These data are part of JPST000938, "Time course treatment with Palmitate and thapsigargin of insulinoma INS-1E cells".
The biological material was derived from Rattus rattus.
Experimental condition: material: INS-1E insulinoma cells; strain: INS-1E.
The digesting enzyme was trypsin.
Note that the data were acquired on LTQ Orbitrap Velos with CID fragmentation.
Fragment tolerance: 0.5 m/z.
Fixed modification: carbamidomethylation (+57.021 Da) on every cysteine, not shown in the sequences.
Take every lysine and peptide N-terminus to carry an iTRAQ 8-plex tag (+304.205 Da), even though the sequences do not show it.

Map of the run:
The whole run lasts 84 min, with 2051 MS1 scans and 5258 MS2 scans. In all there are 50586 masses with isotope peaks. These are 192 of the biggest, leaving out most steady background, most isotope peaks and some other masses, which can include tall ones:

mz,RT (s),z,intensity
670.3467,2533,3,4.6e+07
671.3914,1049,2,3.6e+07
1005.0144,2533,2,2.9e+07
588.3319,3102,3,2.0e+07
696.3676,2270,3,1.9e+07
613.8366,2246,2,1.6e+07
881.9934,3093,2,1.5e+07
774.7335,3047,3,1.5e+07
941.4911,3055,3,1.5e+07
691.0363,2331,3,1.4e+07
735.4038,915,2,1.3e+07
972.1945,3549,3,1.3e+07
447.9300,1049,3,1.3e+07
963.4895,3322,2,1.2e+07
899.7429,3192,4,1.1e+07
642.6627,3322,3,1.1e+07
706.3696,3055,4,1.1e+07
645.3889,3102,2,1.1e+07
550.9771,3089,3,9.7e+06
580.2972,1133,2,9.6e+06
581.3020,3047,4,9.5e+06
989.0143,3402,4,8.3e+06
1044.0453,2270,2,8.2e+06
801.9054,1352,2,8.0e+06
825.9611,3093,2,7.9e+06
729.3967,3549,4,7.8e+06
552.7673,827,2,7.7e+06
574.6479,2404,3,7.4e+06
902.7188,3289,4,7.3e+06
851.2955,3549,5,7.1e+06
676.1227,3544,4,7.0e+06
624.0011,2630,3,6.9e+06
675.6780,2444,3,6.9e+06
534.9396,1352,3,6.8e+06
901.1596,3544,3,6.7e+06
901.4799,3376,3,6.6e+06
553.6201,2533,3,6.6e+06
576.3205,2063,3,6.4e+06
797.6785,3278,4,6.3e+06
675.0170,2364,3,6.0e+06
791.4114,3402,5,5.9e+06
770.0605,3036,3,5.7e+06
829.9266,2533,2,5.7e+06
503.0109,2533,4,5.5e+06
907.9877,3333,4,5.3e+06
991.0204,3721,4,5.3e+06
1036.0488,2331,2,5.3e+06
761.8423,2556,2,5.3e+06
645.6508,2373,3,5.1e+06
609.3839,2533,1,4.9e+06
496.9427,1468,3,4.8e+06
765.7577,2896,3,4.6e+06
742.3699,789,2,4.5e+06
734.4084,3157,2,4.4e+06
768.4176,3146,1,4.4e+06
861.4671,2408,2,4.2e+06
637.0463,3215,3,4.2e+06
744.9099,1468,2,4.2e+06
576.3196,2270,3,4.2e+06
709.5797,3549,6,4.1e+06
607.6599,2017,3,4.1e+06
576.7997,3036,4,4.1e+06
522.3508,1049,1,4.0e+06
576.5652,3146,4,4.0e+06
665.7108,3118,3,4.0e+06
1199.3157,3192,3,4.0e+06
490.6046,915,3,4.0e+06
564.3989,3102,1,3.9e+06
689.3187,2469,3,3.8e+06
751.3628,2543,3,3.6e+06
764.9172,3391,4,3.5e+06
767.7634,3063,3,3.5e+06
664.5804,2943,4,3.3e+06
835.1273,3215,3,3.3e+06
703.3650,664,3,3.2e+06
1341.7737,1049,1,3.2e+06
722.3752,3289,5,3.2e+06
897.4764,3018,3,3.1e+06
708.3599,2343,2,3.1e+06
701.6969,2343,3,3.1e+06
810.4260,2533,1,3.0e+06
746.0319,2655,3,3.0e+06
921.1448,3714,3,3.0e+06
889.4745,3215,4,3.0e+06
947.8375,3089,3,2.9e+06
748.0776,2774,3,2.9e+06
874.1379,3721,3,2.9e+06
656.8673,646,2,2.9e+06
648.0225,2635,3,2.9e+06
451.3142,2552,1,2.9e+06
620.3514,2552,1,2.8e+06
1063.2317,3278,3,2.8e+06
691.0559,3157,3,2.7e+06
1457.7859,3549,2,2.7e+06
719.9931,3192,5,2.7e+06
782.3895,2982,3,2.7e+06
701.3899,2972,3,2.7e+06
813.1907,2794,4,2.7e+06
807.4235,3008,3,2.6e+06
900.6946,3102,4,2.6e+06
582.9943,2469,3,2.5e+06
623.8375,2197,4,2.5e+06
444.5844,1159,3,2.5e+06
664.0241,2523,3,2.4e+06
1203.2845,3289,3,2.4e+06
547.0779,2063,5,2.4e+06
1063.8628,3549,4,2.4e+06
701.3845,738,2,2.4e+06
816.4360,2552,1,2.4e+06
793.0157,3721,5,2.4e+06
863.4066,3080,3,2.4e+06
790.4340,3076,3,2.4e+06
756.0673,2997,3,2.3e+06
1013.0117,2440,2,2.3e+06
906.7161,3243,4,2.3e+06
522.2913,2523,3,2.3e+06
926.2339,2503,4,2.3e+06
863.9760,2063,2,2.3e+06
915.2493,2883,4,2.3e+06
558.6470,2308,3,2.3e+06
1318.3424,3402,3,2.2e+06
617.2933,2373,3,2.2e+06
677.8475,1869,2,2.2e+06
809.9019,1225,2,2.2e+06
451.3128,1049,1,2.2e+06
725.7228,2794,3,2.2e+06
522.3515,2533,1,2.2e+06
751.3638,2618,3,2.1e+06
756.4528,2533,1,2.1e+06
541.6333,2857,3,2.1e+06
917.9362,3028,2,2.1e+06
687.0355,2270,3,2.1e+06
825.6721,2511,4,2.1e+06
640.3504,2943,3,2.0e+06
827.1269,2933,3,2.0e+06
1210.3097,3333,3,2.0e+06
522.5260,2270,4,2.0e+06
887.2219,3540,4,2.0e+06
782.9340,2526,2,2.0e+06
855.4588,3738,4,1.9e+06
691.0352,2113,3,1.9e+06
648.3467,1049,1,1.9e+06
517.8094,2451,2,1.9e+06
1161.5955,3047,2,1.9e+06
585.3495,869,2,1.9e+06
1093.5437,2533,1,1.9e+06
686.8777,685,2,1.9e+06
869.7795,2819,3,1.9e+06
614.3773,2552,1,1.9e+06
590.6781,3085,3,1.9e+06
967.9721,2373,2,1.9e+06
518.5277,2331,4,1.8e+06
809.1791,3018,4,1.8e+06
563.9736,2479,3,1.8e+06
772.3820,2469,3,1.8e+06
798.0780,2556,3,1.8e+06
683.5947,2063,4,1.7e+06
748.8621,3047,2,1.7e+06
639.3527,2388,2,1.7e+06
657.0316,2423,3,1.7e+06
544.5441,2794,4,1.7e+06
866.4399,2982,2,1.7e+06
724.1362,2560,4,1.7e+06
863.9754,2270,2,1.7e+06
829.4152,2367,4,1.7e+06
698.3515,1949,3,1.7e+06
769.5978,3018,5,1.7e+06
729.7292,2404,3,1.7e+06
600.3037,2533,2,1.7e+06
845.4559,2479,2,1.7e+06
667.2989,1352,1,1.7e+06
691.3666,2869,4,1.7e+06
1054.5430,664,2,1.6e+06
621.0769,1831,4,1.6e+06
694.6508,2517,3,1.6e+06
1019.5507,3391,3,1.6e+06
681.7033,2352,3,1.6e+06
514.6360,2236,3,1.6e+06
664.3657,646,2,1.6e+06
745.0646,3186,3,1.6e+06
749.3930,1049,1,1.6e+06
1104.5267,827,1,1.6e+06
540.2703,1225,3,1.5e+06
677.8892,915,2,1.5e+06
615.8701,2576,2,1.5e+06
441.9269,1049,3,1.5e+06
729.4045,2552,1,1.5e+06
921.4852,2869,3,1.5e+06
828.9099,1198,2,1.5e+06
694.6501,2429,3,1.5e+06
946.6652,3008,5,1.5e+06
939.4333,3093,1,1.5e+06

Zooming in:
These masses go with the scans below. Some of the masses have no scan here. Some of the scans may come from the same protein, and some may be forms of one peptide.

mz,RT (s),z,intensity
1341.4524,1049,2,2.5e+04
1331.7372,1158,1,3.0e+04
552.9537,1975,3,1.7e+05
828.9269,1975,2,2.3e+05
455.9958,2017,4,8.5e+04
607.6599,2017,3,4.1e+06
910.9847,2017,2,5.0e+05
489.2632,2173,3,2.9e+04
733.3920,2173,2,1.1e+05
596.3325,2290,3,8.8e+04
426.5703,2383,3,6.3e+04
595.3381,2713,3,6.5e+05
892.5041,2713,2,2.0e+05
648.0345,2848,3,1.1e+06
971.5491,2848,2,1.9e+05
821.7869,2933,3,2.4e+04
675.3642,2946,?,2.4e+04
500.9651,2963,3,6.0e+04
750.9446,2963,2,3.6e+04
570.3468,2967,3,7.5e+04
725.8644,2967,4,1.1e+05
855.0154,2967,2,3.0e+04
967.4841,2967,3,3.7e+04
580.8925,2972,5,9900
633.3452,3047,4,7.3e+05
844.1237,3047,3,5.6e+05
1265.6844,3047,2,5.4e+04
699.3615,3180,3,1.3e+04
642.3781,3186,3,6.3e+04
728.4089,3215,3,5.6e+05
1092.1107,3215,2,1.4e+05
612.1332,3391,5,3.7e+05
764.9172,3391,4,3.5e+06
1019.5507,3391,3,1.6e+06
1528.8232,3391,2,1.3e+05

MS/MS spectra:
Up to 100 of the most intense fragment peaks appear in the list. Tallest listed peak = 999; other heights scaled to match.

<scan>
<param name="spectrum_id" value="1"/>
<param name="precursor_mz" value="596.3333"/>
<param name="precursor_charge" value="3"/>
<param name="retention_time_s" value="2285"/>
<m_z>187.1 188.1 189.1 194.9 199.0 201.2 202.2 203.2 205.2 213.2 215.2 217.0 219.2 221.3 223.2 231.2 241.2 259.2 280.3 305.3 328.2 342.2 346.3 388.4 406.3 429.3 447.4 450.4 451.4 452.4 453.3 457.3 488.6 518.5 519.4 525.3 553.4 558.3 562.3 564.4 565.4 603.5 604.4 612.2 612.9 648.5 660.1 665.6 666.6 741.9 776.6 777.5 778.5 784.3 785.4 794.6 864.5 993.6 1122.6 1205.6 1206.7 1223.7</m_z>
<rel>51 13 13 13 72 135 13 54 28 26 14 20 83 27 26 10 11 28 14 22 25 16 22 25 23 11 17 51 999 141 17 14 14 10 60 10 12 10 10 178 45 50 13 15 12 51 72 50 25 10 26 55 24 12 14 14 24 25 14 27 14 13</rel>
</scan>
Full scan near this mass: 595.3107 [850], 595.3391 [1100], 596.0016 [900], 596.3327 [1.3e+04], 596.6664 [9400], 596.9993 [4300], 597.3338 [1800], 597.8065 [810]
What each peak is: y1 = 451.4, y2 = 564.4, y3 = 665.6, b1 = 406.3, b2 = 519.4, b3 = 648.5, b5 = 864.5, b7 = 1122.6, b8 = 1223.7, y4-H2O = 776.6, b8-H2O = 1205.6, b8-H2O++ = 603.5, y1 13C = 452.4, y2 13C = 565.4, y3 13C = 666.6, b8-H2O 13C = 1206.7
Likeliest peptide: TIEESEETLK, 99%

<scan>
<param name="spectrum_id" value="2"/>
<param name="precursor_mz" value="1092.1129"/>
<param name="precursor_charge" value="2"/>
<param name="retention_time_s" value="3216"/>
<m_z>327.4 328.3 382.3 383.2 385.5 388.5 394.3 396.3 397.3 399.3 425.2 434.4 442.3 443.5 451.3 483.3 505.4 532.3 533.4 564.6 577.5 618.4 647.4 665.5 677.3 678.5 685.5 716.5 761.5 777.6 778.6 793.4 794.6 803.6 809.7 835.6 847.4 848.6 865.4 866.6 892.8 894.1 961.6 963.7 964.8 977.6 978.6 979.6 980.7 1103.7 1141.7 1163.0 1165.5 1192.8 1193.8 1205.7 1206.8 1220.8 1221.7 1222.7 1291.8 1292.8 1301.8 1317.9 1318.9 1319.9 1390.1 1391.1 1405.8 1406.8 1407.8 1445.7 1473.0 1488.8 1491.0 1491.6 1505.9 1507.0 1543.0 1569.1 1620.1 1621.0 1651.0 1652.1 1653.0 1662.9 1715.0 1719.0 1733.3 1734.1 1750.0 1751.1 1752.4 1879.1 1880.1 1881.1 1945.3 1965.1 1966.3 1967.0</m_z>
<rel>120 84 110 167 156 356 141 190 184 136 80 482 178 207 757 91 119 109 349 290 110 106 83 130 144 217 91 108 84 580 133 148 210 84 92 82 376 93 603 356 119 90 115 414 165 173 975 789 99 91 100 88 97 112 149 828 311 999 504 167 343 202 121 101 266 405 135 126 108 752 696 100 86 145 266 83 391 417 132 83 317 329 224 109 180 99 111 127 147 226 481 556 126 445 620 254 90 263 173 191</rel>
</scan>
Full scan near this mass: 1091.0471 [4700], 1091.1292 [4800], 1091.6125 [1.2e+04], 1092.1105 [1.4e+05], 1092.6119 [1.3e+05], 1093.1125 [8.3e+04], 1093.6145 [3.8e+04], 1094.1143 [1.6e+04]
What each peak is: y1 = 451.3, y2 = 564.6, y3 = 678.5, y4 = 777.6, y5 = 892.8, y6 = 963.7, y8 = 1205.7, y9 = 1318.9, y10 = 1390.1, y11 = 1491.0, y12 = 1651.0, y13 = 1750.0, b1 = 434.4, b2 = 533.4, b4 = 794.6, b5 = 865.4, b6 = 978.6, b8 = 1220.8, b9 = 1291.8, b10 = 1406.8, b11 = 1505.9, b12 = 1620.1, y9-NH3 = 1301.8, y11-H2O = 1473.0, b5-H2O = 847.4, b13-H2O = 1715.0, a2 = 505.4, a3 = 665.5, y4 13C = 778.6, b5 13C = 866.6, y6 13C = 964.8, y8 13C = 1206.8, b8 13C = 1221.7, b9 13C = 1292.8, y10 13C = 1391.1, b10 13C = 1407.8, b11 13C = 1507.0, b12 13C = 1621.0, y12 13C = 1652.1, y13 13C = 1751.1
Likeliest peptide: EVCTALLEADVNIK, 99%

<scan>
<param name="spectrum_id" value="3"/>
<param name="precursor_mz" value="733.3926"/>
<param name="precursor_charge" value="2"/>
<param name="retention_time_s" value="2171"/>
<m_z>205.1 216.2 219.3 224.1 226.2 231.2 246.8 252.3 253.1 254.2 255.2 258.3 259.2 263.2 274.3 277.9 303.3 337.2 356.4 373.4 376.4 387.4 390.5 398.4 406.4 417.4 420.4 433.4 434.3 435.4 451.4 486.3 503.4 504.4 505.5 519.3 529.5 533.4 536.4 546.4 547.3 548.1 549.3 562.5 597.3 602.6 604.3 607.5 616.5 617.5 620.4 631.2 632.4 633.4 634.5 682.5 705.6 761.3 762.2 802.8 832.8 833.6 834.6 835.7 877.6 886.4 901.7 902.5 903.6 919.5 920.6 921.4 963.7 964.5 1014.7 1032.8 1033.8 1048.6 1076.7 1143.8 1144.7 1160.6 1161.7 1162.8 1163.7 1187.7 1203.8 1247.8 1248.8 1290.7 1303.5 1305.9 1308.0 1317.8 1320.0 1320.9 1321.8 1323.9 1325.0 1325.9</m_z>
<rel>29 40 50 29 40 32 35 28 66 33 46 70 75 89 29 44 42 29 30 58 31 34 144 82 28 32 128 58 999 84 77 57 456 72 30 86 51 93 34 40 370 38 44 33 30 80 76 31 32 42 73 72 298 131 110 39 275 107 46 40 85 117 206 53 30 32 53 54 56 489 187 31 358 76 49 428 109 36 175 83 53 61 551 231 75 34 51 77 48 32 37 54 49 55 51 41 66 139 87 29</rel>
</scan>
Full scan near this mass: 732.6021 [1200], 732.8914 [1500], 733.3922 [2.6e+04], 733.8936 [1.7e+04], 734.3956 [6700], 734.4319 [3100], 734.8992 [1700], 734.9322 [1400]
What each peak is: y2 = 303.3, y3 = 390.5, y4 = 503.4, y5 = 632.4, y6 = 761.3, y7 = 832.8, y8 = 919.5, y9 = 1032.8, b1 = 434.3, b2 = 547.3, b4 = 705.6, b5 = 834.6, b6 = 963.7, b7 = 1076.7, y3-NH3 = 373.4, y4-NH3 = 486.3, y8-NH3 = 902.5, y9-H2O = 1014.7, b2-H2O = 529.5, b3-H2O = 616.5, a1 = 406.4, a2 = 519.3, b1 13C = 435.4, y4 13C = 504.4, b2 13C = 548.1, y5 13C = 633.4, y6 13C = 762.2, b5 13C = 835.7, y8 13C = 920.6, b6 13C = 964.5, y9 13C = 1033.8
Likeliest peptide: ELSAEELSQR, 99%

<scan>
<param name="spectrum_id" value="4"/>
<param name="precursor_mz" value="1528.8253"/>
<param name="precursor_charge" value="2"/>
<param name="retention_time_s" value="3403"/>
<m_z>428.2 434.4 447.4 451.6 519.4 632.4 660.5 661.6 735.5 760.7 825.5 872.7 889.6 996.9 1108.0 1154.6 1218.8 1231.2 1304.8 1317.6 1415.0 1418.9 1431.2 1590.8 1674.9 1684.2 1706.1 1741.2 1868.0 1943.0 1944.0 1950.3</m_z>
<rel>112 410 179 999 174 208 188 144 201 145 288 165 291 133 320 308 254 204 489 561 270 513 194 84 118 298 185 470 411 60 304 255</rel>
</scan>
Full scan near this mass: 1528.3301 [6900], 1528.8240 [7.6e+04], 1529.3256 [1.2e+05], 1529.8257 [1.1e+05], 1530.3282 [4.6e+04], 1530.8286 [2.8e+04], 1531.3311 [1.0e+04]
What each peak is: y1 = 451.6, y7 = 1108.0, y13 = 1741.2, y15 = 1943.0, b1 = 434.4, b3 = 660.5, b5 = 872.7, b10 = 1431.2, b13 = 1684.2, b15 = 1950.3, y8-H2O = 1218.8, a2 = 519.4, a3 = 632.4
Likeliest peptide: ELLVIELSDNPGVHEPGEPEFK, 90%

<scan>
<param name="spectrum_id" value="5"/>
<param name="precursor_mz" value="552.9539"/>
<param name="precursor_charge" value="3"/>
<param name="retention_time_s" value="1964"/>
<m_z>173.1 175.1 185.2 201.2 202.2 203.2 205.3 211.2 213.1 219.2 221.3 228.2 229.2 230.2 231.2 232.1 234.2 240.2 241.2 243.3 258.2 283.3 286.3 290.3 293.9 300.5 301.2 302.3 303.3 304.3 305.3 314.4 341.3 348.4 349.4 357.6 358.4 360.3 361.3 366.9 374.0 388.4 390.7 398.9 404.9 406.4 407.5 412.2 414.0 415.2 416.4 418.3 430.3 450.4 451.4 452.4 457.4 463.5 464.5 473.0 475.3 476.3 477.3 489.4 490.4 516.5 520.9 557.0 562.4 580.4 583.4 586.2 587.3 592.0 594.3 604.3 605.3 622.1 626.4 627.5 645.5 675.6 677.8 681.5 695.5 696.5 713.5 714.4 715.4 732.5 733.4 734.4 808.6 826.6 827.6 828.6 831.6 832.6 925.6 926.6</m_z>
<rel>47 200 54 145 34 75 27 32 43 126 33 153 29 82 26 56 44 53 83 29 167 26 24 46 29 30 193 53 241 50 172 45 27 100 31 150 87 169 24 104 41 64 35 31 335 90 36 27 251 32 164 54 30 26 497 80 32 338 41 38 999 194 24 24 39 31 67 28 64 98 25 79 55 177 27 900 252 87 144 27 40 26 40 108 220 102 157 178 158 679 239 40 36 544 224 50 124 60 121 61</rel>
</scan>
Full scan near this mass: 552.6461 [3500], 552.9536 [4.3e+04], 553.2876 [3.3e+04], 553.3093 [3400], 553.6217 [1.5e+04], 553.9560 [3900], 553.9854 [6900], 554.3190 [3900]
What each peak is: y1 = 175.1, y2 = 303.3, y3 = 360.3, y4 = 475.3, y5 = 604.3, y6 = 732.5, y6++ = 366.9, y7 = 831.6, y7++ = 416.4, b1 = 406.4, b4 = 713.5, b5 = 826.6, b6 = 925.6, b8++ = 592.0, y2-NH3 = 286.3, y6-H2O = 714.4, b4-H2O = 695.5, b6++ or b2 = 463.5, b3 or y11++ = 626.4, y3 13C = 361.3, y4 13C = 476.3, y5 13C = 605.3, b4-H2O 13C = 696.5, y6 13C = 733.4, b5 13C = 827.6, y7 13C = 832.6, b6 13C = 926.6
Likeliest peptide: TGYSLVQEN[+0.9840]GQR, 95%

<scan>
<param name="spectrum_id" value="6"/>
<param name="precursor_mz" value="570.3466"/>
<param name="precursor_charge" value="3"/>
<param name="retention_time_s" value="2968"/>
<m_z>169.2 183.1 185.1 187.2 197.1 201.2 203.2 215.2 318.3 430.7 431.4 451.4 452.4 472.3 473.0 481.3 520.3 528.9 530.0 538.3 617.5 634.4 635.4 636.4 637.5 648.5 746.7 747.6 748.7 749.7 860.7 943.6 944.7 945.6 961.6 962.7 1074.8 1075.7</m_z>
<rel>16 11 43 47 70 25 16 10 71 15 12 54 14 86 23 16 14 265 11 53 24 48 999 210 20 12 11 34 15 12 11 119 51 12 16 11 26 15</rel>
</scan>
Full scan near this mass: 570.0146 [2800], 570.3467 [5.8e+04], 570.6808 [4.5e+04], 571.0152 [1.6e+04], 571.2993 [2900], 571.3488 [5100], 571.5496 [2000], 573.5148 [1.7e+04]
What each peak is: y1 = 451.4, y3 = 635.4, y3++ = 318.3, b4 = 747.6, b6 = 961.6, b7 = 1074.8, y3-H2O = 617.5, b6-H2O = 943.6, b6-H2O++ = 472.3, b7-H2O++ = 528.9, y1 13C = 452.4, y3 13C = 636.4, b7 13C = 1075.7
Likeliest peptide: DLDVITIPSK, 99%

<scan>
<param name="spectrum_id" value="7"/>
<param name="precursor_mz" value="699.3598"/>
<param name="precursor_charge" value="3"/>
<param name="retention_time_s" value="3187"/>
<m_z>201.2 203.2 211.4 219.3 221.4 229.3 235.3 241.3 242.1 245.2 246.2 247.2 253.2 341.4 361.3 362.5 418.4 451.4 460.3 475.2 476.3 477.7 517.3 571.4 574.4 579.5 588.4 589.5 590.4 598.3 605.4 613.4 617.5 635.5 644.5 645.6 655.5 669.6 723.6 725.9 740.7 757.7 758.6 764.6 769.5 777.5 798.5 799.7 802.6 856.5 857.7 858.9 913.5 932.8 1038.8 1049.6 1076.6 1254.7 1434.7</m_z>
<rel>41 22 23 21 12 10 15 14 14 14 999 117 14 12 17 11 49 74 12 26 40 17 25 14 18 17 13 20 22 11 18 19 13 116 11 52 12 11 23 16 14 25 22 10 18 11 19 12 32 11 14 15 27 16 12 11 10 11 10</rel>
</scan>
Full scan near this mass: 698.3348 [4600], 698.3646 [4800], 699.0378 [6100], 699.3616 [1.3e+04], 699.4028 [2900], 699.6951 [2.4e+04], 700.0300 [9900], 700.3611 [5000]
What each peak is: y2 = 246.2, y4 = 476.3, y8 = 913.5, b1 = 418.4, b2 = 517.3, b4 = 645.6
Likeliest peptide: LVGAIVYYDGQHN[+0.9840]DAR, 95%

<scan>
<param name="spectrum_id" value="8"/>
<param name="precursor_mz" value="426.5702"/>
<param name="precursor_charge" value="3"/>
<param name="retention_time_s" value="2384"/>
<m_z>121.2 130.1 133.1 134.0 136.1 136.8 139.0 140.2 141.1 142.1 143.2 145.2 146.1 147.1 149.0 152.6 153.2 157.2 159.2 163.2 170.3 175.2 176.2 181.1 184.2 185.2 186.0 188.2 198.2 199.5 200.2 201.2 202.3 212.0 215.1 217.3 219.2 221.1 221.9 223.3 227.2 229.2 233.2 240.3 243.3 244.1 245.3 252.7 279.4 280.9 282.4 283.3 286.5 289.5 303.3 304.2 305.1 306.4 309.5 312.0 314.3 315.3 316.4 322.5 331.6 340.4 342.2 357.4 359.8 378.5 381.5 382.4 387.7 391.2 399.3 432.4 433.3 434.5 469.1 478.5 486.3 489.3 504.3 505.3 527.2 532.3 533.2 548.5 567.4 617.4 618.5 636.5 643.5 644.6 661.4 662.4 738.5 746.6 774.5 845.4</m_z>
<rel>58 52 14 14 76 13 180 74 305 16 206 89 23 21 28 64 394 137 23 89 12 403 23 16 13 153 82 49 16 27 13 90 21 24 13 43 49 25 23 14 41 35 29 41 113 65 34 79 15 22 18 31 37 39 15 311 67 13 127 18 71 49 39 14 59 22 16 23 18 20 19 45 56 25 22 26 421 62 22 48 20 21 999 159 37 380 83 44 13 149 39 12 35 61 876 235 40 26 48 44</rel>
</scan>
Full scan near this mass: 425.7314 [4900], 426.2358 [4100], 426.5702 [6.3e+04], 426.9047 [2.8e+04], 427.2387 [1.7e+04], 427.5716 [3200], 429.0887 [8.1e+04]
What each peak is: y1 = 175.2, y2 = 304.2, y4 = 532.3, y5 = 661.4, y6 = 774.5, y6++ = 387.7, b1 = 433.3, b2 = 504.3, b3 = 617.4, b3++ = 309.5, y1-H2O = 157.2, y3-H2O = 399.3, b1 13C = 434.5, b2 13C = 505.3, y4 13C = 533.2, b3 13C = 618.5, y5 13C = 662.4
Likeliest peptide: QALEDLER, 60%; else QAIEDELR, 35%
Another sequence also explains some of the peaks.

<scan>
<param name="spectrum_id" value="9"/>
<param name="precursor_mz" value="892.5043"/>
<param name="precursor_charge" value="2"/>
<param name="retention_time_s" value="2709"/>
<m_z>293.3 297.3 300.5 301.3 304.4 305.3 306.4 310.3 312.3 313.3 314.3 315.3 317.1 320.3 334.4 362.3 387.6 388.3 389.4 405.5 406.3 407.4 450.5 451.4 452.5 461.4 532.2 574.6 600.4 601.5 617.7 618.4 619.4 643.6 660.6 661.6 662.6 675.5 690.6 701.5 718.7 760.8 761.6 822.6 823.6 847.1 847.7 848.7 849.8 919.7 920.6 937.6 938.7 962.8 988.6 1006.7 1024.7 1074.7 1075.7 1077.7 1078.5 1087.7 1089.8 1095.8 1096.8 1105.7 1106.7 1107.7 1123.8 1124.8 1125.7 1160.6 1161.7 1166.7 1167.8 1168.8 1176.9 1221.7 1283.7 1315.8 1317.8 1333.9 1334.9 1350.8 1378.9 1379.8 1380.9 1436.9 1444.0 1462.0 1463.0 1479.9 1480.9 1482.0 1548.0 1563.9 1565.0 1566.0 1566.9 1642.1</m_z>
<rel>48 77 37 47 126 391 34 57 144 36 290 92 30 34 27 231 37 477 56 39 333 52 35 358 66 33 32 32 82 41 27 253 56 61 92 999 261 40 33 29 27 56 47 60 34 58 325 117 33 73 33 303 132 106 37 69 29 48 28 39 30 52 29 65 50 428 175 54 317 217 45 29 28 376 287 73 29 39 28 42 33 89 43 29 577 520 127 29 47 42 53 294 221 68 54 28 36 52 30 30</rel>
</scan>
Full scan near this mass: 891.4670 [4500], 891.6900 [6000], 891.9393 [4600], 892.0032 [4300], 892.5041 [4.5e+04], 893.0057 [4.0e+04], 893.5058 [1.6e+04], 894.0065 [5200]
What each peak is: y1 = 451.4, y3 = 661.6, y5 = 847.7, y6 = 962.8, y8 = 1166.7, y10 = 1378.9, b1 = 406.3, b3 = 618.4, b4 = 675.5, b5 = 822.6, b6 = 937.6, b8 = 1123.8, b10 = 1333.9, y3-H2O = 643.6, b3-H2O = 600.4, b8-H2O = 1105.7, b10-H2O = 1315.8, b1 13C = 407.4, y1 13C = 452.5, b3 13C = 619.4, y3 13C = 662.6, b5 13C = 823.6, y5 13C = 848.7, b6 13C = 938.7, b8-H2O 13C = 1106.7, b8 13C = 1124.8, y8 13C = 1167.8, b10 13C = 1334.9, y10 13C = 1379.8
Likeliest peptide: TPDGFDSVPLK, 99%

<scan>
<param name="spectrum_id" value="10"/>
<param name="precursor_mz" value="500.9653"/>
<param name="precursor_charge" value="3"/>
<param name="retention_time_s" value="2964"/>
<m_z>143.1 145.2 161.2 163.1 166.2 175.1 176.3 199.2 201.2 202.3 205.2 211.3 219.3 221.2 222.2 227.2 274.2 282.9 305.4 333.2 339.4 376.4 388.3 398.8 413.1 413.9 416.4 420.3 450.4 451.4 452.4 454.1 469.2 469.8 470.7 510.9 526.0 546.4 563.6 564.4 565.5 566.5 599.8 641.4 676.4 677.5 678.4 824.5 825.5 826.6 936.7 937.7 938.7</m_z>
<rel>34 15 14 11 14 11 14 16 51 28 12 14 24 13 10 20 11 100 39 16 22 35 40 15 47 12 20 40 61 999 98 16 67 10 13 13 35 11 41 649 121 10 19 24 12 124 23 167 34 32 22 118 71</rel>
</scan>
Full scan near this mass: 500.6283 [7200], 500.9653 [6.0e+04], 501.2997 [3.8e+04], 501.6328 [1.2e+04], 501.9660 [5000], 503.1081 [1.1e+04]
What each peak is: y1 = 451.4, y2 = 564.4, y2++ = 282.9, y3 = 677.5, b1 = 420.3, b6 = 937.7, b6++ = 469.2, b7++ = 526.0, b5 or y4 = 824.5, y1 13C = 452.4, y2 13C = 565.5, y3 13C = 678.4, b6 13C = 938.7
Likeliest peptide: DAADFLLK, 90%

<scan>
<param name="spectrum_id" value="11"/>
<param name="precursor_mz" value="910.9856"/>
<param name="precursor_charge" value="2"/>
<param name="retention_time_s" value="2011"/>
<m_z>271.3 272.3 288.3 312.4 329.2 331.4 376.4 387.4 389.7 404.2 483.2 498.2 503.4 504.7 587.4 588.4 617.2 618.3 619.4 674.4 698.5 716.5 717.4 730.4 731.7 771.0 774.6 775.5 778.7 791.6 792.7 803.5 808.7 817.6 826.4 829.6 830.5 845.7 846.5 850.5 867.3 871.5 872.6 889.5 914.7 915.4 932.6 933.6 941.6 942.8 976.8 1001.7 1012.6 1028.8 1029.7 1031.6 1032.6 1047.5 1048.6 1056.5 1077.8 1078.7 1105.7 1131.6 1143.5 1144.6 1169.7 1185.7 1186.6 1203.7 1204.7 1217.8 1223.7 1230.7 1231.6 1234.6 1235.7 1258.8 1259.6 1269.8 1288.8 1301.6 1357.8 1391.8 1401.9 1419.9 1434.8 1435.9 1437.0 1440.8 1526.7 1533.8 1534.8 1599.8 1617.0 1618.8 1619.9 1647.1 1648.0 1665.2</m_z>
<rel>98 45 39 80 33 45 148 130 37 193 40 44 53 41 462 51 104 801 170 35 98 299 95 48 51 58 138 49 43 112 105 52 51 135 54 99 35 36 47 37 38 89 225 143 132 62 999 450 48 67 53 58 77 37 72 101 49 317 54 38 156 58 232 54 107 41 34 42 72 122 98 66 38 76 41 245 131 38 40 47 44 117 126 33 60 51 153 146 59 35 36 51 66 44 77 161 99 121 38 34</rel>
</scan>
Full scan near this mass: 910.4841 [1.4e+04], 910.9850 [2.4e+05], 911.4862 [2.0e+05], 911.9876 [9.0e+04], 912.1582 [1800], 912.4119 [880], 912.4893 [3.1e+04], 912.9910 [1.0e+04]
What each peak is: y2 = 288.3, y3 = 387.4, y5 = 587.4, y6 = 716.5, y7 = 845.7, y8 = 932.6, y9 = 1047.5, y10 = 1203.7, b1 = 404.2, b2 = 503.4, b3 = 618.3, b4 = 774.6, b5 = 889.5, b6 = 976.8, b7 = 1105.7, b8 = 1234.6, b10 = 1434.8, b11 = 1533.8, b12 = 1647.1, y2-NH3 = 271.3, y6-H2O = 698.5, y8-H2O = 914.7, y9-H2O = 1029.7, y10-H2O = 1185.7, y10-NH3 = 1186.6, y11-NH3 = 1301.6, b5-H2O = 871.5, b5-NH3 = 872.6, b9-NH3 = 1288.8, a1 = 376.4, a12 = 1618.8, y5 13C = 588.4, b3 13C = 619.4, y6 13C = 717.4, b4 13C = 775.5, y8 13C = 933.6, y9 13C = 1048.6, y10 13C = 1204.7, b8 13C = 1235.7, b10 13C = 1435.9, b12 13C = 1648.0
Likeliest peptide: VVDRDSEEAEVIR, 99%

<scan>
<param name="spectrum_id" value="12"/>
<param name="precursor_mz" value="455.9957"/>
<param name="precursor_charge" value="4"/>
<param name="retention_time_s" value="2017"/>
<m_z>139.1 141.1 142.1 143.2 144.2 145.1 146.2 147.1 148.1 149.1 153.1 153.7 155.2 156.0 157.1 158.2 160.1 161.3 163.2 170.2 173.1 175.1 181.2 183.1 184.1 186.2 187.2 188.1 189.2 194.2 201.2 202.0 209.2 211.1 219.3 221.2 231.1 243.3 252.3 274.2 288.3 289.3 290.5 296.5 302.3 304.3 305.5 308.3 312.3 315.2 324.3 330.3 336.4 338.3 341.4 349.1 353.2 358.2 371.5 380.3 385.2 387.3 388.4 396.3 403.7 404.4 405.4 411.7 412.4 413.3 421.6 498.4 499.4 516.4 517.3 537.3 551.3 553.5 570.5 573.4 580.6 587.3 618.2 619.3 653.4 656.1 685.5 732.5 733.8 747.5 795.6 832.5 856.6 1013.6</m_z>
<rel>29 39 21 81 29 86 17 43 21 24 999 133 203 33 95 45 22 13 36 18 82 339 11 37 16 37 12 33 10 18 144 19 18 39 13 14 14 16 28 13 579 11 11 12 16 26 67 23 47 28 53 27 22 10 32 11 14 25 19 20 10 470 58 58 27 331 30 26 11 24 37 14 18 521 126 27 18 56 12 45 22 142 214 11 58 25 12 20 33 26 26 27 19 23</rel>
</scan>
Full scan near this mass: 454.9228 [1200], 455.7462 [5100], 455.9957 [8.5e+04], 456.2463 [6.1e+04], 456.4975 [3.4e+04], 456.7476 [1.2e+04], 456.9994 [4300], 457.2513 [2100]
The same neutral mass as scan 11, in a different charge state and at about the same time. Shared peaks include scan 11's b1, y2, y3 and y5.
What each peak is: y1 = 175.1, y2 = 288.3, y3 = 387.3, y4 = 516.4, y5 = 587.3, b1 = 404.4, b7++ = 553.5, b9++ = 653.4, y1-H2O = 157.1, b8++ or b3 = 618.2, y3 13C = 388.4, b1 13C = 405.4, y4 13C = 517.3
Likeliest peptide: VVDRDSEEAEVIR, 99%

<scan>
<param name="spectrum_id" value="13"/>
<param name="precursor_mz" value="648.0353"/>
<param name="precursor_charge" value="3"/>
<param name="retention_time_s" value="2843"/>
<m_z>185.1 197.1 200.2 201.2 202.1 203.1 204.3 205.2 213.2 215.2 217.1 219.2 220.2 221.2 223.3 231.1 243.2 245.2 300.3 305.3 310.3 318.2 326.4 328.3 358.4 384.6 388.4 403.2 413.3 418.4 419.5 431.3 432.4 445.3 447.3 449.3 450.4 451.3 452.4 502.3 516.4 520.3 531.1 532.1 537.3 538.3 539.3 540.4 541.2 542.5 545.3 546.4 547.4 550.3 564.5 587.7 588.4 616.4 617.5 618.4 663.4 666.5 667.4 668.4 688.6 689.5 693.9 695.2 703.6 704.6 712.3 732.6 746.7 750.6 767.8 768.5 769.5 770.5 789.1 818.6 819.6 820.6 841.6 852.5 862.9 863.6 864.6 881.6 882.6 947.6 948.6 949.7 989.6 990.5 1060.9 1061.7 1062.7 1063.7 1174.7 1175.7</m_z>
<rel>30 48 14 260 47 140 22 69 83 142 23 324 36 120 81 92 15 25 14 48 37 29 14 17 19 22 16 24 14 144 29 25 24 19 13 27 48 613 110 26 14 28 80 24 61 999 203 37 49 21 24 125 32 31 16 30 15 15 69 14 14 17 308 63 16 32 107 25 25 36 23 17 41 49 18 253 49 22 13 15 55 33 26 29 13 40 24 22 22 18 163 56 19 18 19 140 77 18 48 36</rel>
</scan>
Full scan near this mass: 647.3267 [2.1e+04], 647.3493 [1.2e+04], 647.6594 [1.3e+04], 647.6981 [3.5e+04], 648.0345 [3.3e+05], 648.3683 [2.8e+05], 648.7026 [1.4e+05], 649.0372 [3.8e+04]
What each peak is: y1 = 451.3, y2 = 538.3, y3 = 667.4, y4 = 768.5, y5 = 881.6, b1 = 418.4, b2 = 546.4, b3 = 617.5, b4 = 704.6, b5 = 819.6, b6 = 948.6, b7 = 1061.7, b7++ = 531.1, b8 = 1174.7, y4-H2O = 750.6, y5-H2O = 863.6, b10-H2O++ = 693.9, b1 13C = 419.5, y1 13C = 452.4, y2 13C = 539.3, b2 13C = 547.4, b3 13C = 618.4, y3 13C = 668.4, y4 13C = 769.5, b5 13C = 820.6, b6 13C = 949.7, b7 13C = 1062.7, b8 13C = 1175.7
Likeliest peptide: LQASDELLTESK, 99%

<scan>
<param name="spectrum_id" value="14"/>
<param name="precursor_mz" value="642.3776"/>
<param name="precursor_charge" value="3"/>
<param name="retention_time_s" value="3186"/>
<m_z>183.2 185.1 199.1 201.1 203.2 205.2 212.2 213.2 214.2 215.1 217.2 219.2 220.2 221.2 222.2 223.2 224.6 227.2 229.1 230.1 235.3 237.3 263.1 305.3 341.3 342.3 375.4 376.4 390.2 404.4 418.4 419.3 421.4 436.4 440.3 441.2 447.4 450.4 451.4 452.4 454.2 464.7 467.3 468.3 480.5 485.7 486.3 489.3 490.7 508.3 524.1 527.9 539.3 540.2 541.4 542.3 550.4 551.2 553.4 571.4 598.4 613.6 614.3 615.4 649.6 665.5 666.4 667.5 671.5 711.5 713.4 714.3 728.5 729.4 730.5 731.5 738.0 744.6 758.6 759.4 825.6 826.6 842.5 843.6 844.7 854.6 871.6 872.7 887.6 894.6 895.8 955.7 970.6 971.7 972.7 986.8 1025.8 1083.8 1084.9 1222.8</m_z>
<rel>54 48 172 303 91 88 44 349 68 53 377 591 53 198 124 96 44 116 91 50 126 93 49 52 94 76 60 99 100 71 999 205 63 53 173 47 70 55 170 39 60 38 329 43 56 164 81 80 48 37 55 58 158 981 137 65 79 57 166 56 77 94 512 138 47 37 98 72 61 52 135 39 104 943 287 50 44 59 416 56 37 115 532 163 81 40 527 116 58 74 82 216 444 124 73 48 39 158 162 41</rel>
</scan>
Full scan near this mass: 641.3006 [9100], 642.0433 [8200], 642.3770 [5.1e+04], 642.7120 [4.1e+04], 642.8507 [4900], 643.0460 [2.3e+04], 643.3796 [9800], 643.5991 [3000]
What each peak is: y1 = 451.4, y2 = 614.3, y3 = 729.4, y4 = 842.5, y5 = 955.7, y6++ = 527.9, b1 = 418.4, b4 = 758.6, b5 = 871.6, b5++ = 436.4, b6 = 970.6, b7 = 1083.8, b10++ = 738.0, y3-H2O = 711.5, b1 13C = 419.3, y1 13C = 452.4, y2 13C = 615.4, b4 13C = 759.4, y4 13C = 843.6, b5 13C = 872.7, b6 13C = 971.7
Likeliest peptide: IPDQLVILDM[+31.9898]K, 90%

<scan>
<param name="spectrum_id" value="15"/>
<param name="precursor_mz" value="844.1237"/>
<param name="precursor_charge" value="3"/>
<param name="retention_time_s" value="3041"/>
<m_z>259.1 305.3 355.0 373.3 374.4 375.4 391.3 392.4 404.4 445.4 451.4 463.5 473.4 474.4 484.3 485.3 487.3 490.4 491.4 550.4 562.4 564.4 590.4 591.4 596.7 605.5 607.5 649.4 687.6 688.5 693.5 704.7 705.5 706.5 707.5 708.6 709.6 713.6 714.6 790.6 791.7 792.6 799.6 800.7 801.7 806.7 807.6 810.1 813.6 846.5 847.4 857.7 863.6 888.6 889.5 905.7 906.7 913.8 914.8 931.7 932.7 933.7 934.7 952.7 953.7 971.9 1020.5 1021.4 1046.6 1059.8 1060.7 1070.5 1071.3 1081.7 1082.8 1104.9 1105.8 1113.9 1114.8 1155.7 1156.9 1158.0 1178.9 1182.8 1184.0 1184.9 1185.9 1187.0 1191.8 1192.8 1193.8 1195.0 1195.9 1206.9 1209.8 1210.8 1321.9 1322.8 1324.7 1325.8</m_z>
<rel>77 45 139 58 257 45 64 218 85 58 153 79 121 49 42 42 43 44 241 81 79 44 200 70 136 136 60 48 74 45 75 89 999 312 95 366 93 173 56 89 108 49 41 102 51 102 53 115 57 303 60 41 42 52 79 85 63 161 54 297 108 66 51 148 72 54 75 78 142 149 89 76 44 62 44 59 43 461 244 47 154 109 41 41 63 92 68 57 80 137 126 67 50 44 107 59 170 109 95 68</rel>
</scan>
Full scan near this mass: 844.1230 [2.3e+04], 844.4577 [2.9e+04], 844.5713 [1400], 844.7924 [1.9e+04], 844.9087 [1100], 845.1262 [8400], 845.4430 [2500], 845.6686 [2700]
What each peak is: y2 = 607.5, y3 = 708.6, y3++ = 355.0, y5 = 952.7, y6 = 1081.7, y7 = 1209.8, y7++ = 605.5, y8 = 1324.7, y10++ = 800.7, y12++ = 913.8, b1 = 392.4, b3 = 590.4, b4 = 705.5, b6 = 931.7, b7 = 1059.8, b8 = 1206.9, b9 = 1321.9, y4-NH3 = 806.7, y7-H2O = 1191.8, y7-NH3 = 1192.8, y10-H2O++ = 791.7, b2-H2O = 473.4, b4-H2O = 687.6, a2 = 463.5, b2 or y9+++ = 491.4, b2-H2O 13C = 474.4, b3 13C = 591.4, b4 13C = 706.5, y3 13C = 709.6, y4-NH3 13C = 807.6, b6 13C = 932.7, b7 13C = 1060.7, y6 13C = 1082.8, y7-NH3 13C = 1193.8, y7 13C = 1210.8, b9 13C = 1322.8, y8 13C = 1325.8
Likeliest peptide: SVVDLIQFDQEEDTKR, 99%

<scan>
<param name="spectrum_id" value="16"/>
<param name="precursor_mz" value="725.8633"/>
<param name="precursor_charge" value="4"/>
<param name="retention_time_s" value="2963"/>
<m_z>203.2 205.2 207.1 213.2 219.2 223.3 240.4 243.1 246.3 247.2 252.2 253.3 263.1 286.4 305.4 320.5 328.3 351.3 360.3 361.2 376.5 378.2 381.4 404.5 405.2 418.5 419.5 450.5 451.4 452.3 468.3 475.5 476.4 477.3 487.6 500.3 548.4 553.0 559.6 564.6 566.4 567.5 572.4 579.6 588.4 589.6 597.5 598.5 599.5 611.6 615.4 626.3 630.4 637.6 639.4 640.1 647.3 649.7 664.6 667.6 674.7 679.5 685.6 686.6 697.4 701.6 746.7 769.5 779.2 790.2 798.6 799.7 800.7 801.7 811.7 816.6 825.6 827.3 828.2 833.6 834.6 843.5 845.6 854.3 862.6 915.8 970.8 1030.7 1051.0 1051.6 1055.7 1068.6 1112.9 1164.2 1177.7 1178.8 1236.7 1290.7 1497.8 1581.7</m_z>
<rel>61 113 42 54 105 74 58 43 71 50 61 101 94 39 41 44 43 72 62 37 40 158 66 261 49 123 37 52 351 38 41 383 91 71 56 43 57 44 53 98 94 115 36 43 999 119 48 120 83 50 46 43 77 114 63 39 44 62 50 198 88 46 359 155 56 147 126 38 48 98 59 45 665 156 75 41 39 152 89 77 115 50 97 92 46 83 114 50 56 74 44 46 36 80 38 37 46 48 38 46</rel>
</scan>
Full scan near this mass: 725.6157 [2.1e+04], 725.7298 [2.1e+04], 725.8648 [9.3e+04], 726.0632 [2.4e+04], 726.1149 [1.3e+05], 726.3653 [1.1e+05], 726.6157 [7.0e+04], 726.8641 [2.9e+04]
What each peak is: y1 = 451.4, y2 = 566.4, y3 = 637.6, y5 = 845.6, y11++ = 769.5, y12++ = 827.3, y13++ = 862.6, y16++ = 1051.0, b1 = 404.5, b2 = 475.5, b3 = 588.4, b4 = 701.6, b5 = 800.7, b6 = 915.8, b7 = 1030.7, b8 = 1177.7, y2-H2O = 548.4, a1 = 376.5, y1 13C = 452.3, b2 13C = 476.4, b3 13C = 589.6, b5 13C = 801.7
Likeliest peptide: VAILVDDM[+15.9949]ADTCGTICHAADK, 99%

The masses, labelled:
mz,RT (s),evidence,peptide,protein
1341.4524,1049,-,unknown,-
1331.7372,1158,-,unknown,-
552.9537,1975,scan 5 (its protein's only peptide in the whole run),TGYSLVQEN[+0.9840]GQR,A1cf (rests on one peptide)
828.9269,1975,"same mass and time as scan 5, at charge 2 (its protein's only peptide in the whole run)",TGYSLVQEN[+0.9840]GQR,A1cf (rests on one peptide)
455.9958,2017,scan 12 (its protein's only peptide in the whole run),VVDRDSEEAEVIR,Parp1 (rests on one peptide)
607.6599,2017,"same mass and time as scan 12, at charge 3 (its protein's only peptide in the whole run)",VVDRDSEEAEVIR,Parp1 (rests on one peptide)
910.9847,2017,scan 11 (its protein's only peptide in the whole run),VVDRDSEEAEVIR,Parp1 (rests on one peptide)
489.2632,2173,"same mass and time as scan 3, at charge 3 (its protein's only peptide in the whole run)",ELSAEELSQR,Eif4g3 (rests on one peptide)
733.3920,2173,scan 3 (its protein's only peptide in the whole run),ELSAEELSQR,Eif4g3 (rests on one peptide)
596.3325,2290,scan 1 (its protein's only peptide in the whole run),TIEESEETLK,Smc2 (rests on one peptide)
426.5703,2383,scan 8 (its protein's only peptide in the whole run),QALEDLER (uncertain),"Klc3 (or a close relative), if the peptide is right (rests on one peptide)"
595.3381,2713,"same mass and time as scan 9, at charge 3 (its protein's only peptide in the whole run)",TPDGFDSVPLK,Elapor1 (rests on one peptide)
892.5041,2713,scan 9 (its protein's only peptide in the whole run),TPDGFDSVPLK,Elapor1 (rests on one peptide)
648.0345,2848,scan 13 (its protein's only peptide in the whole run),LQASDELLTESK,Rint1 (rests on one peptide)
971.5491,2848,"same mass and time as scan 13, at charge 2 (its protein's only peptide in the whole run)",LQASDELLTESK,Rint1 (rests on one peptide)
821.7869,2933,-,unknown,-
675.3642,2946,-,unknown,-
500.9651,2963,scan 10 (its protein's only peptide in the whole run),DAADFLLK,Dapk1 (rests on one peptide)
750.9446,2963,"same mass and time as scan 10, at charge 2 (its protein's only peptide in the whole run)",DAADFLLK,Dapk1 (rests on one peptide)
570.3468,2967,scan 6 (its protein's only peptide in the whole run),DLDVITIPSK,Kif2a (rests on one peptide)
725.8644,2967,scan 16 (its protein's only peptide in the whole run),VAILVDDM[+15.9949]ADTCGTICHAADK,Prps1 (or a close relative) (rests on one peptide)
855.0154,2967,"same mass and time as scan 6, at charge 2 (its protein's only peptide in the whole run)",DLDVITIPSK,Kif2a (rests on one peptide)
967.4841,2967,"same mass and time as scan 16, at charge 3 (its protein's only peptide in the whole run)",VAILVDDM[+15.9949]ADTCGTICHAADK,Prps1 (or a close relative) (rests on one peptide)
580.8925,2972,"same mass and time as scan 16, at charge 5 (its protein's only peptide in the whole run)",VAILVDDM[+15.9949]ADTCGTICHAADK,Prps1 (or a close relative) (rests on one peptide)
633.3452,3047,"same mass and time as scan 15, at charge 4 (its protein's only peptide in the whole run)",SVVDLIQFDQEEDTKR,Ufsp2 (rests on one peptide)
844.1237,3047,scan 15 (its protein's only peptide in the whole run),SVVDLIQFDQEEDTKR,Ufsp2 (rests on one peptide)
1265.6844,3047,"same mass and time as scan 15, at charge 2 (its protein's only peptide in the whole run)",SVVDLIQFDQEEDTKR,Ufsp2 (rests on one peptide)
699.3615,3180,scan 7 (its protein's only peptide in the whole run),LVGAIVYYDGQHN[+0.9840]DAR,Gpd2 (rests on one peptide)
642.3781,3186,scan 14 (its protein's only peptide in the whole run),IPDQLVILDM[+31.9898]K,Tmed10 (rests on one peptide)
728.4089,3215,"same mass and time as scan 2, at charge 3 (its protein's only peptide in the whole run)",EVCTALLEADVNIK,Srp54 (rests on one peptide)
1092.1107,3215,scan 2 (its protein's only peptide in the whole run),EVCTALLEADVNIK,Srp54 (rests on one peptide)
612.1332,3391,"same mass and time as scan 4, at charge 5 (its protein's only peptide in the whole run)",ELLVIELSDNPGVHEPGEPEFK,Cpe (rests on one peptide)
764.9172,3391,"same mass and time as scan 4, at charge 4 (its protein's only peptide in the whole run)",ELLVIELSDNPGVHEPGEPEFK,Cpe (rests on one peptide)
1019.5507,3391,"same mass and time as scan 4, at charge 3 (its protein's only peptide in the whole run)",ELLVIELSDNPGVHEPGEPEFK,Cpe (rests on one peptide)
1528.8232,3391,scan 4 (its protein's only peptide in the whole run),ELLVIELSDNPGVHEPGEPEFK,Cpe (rests on one peptide)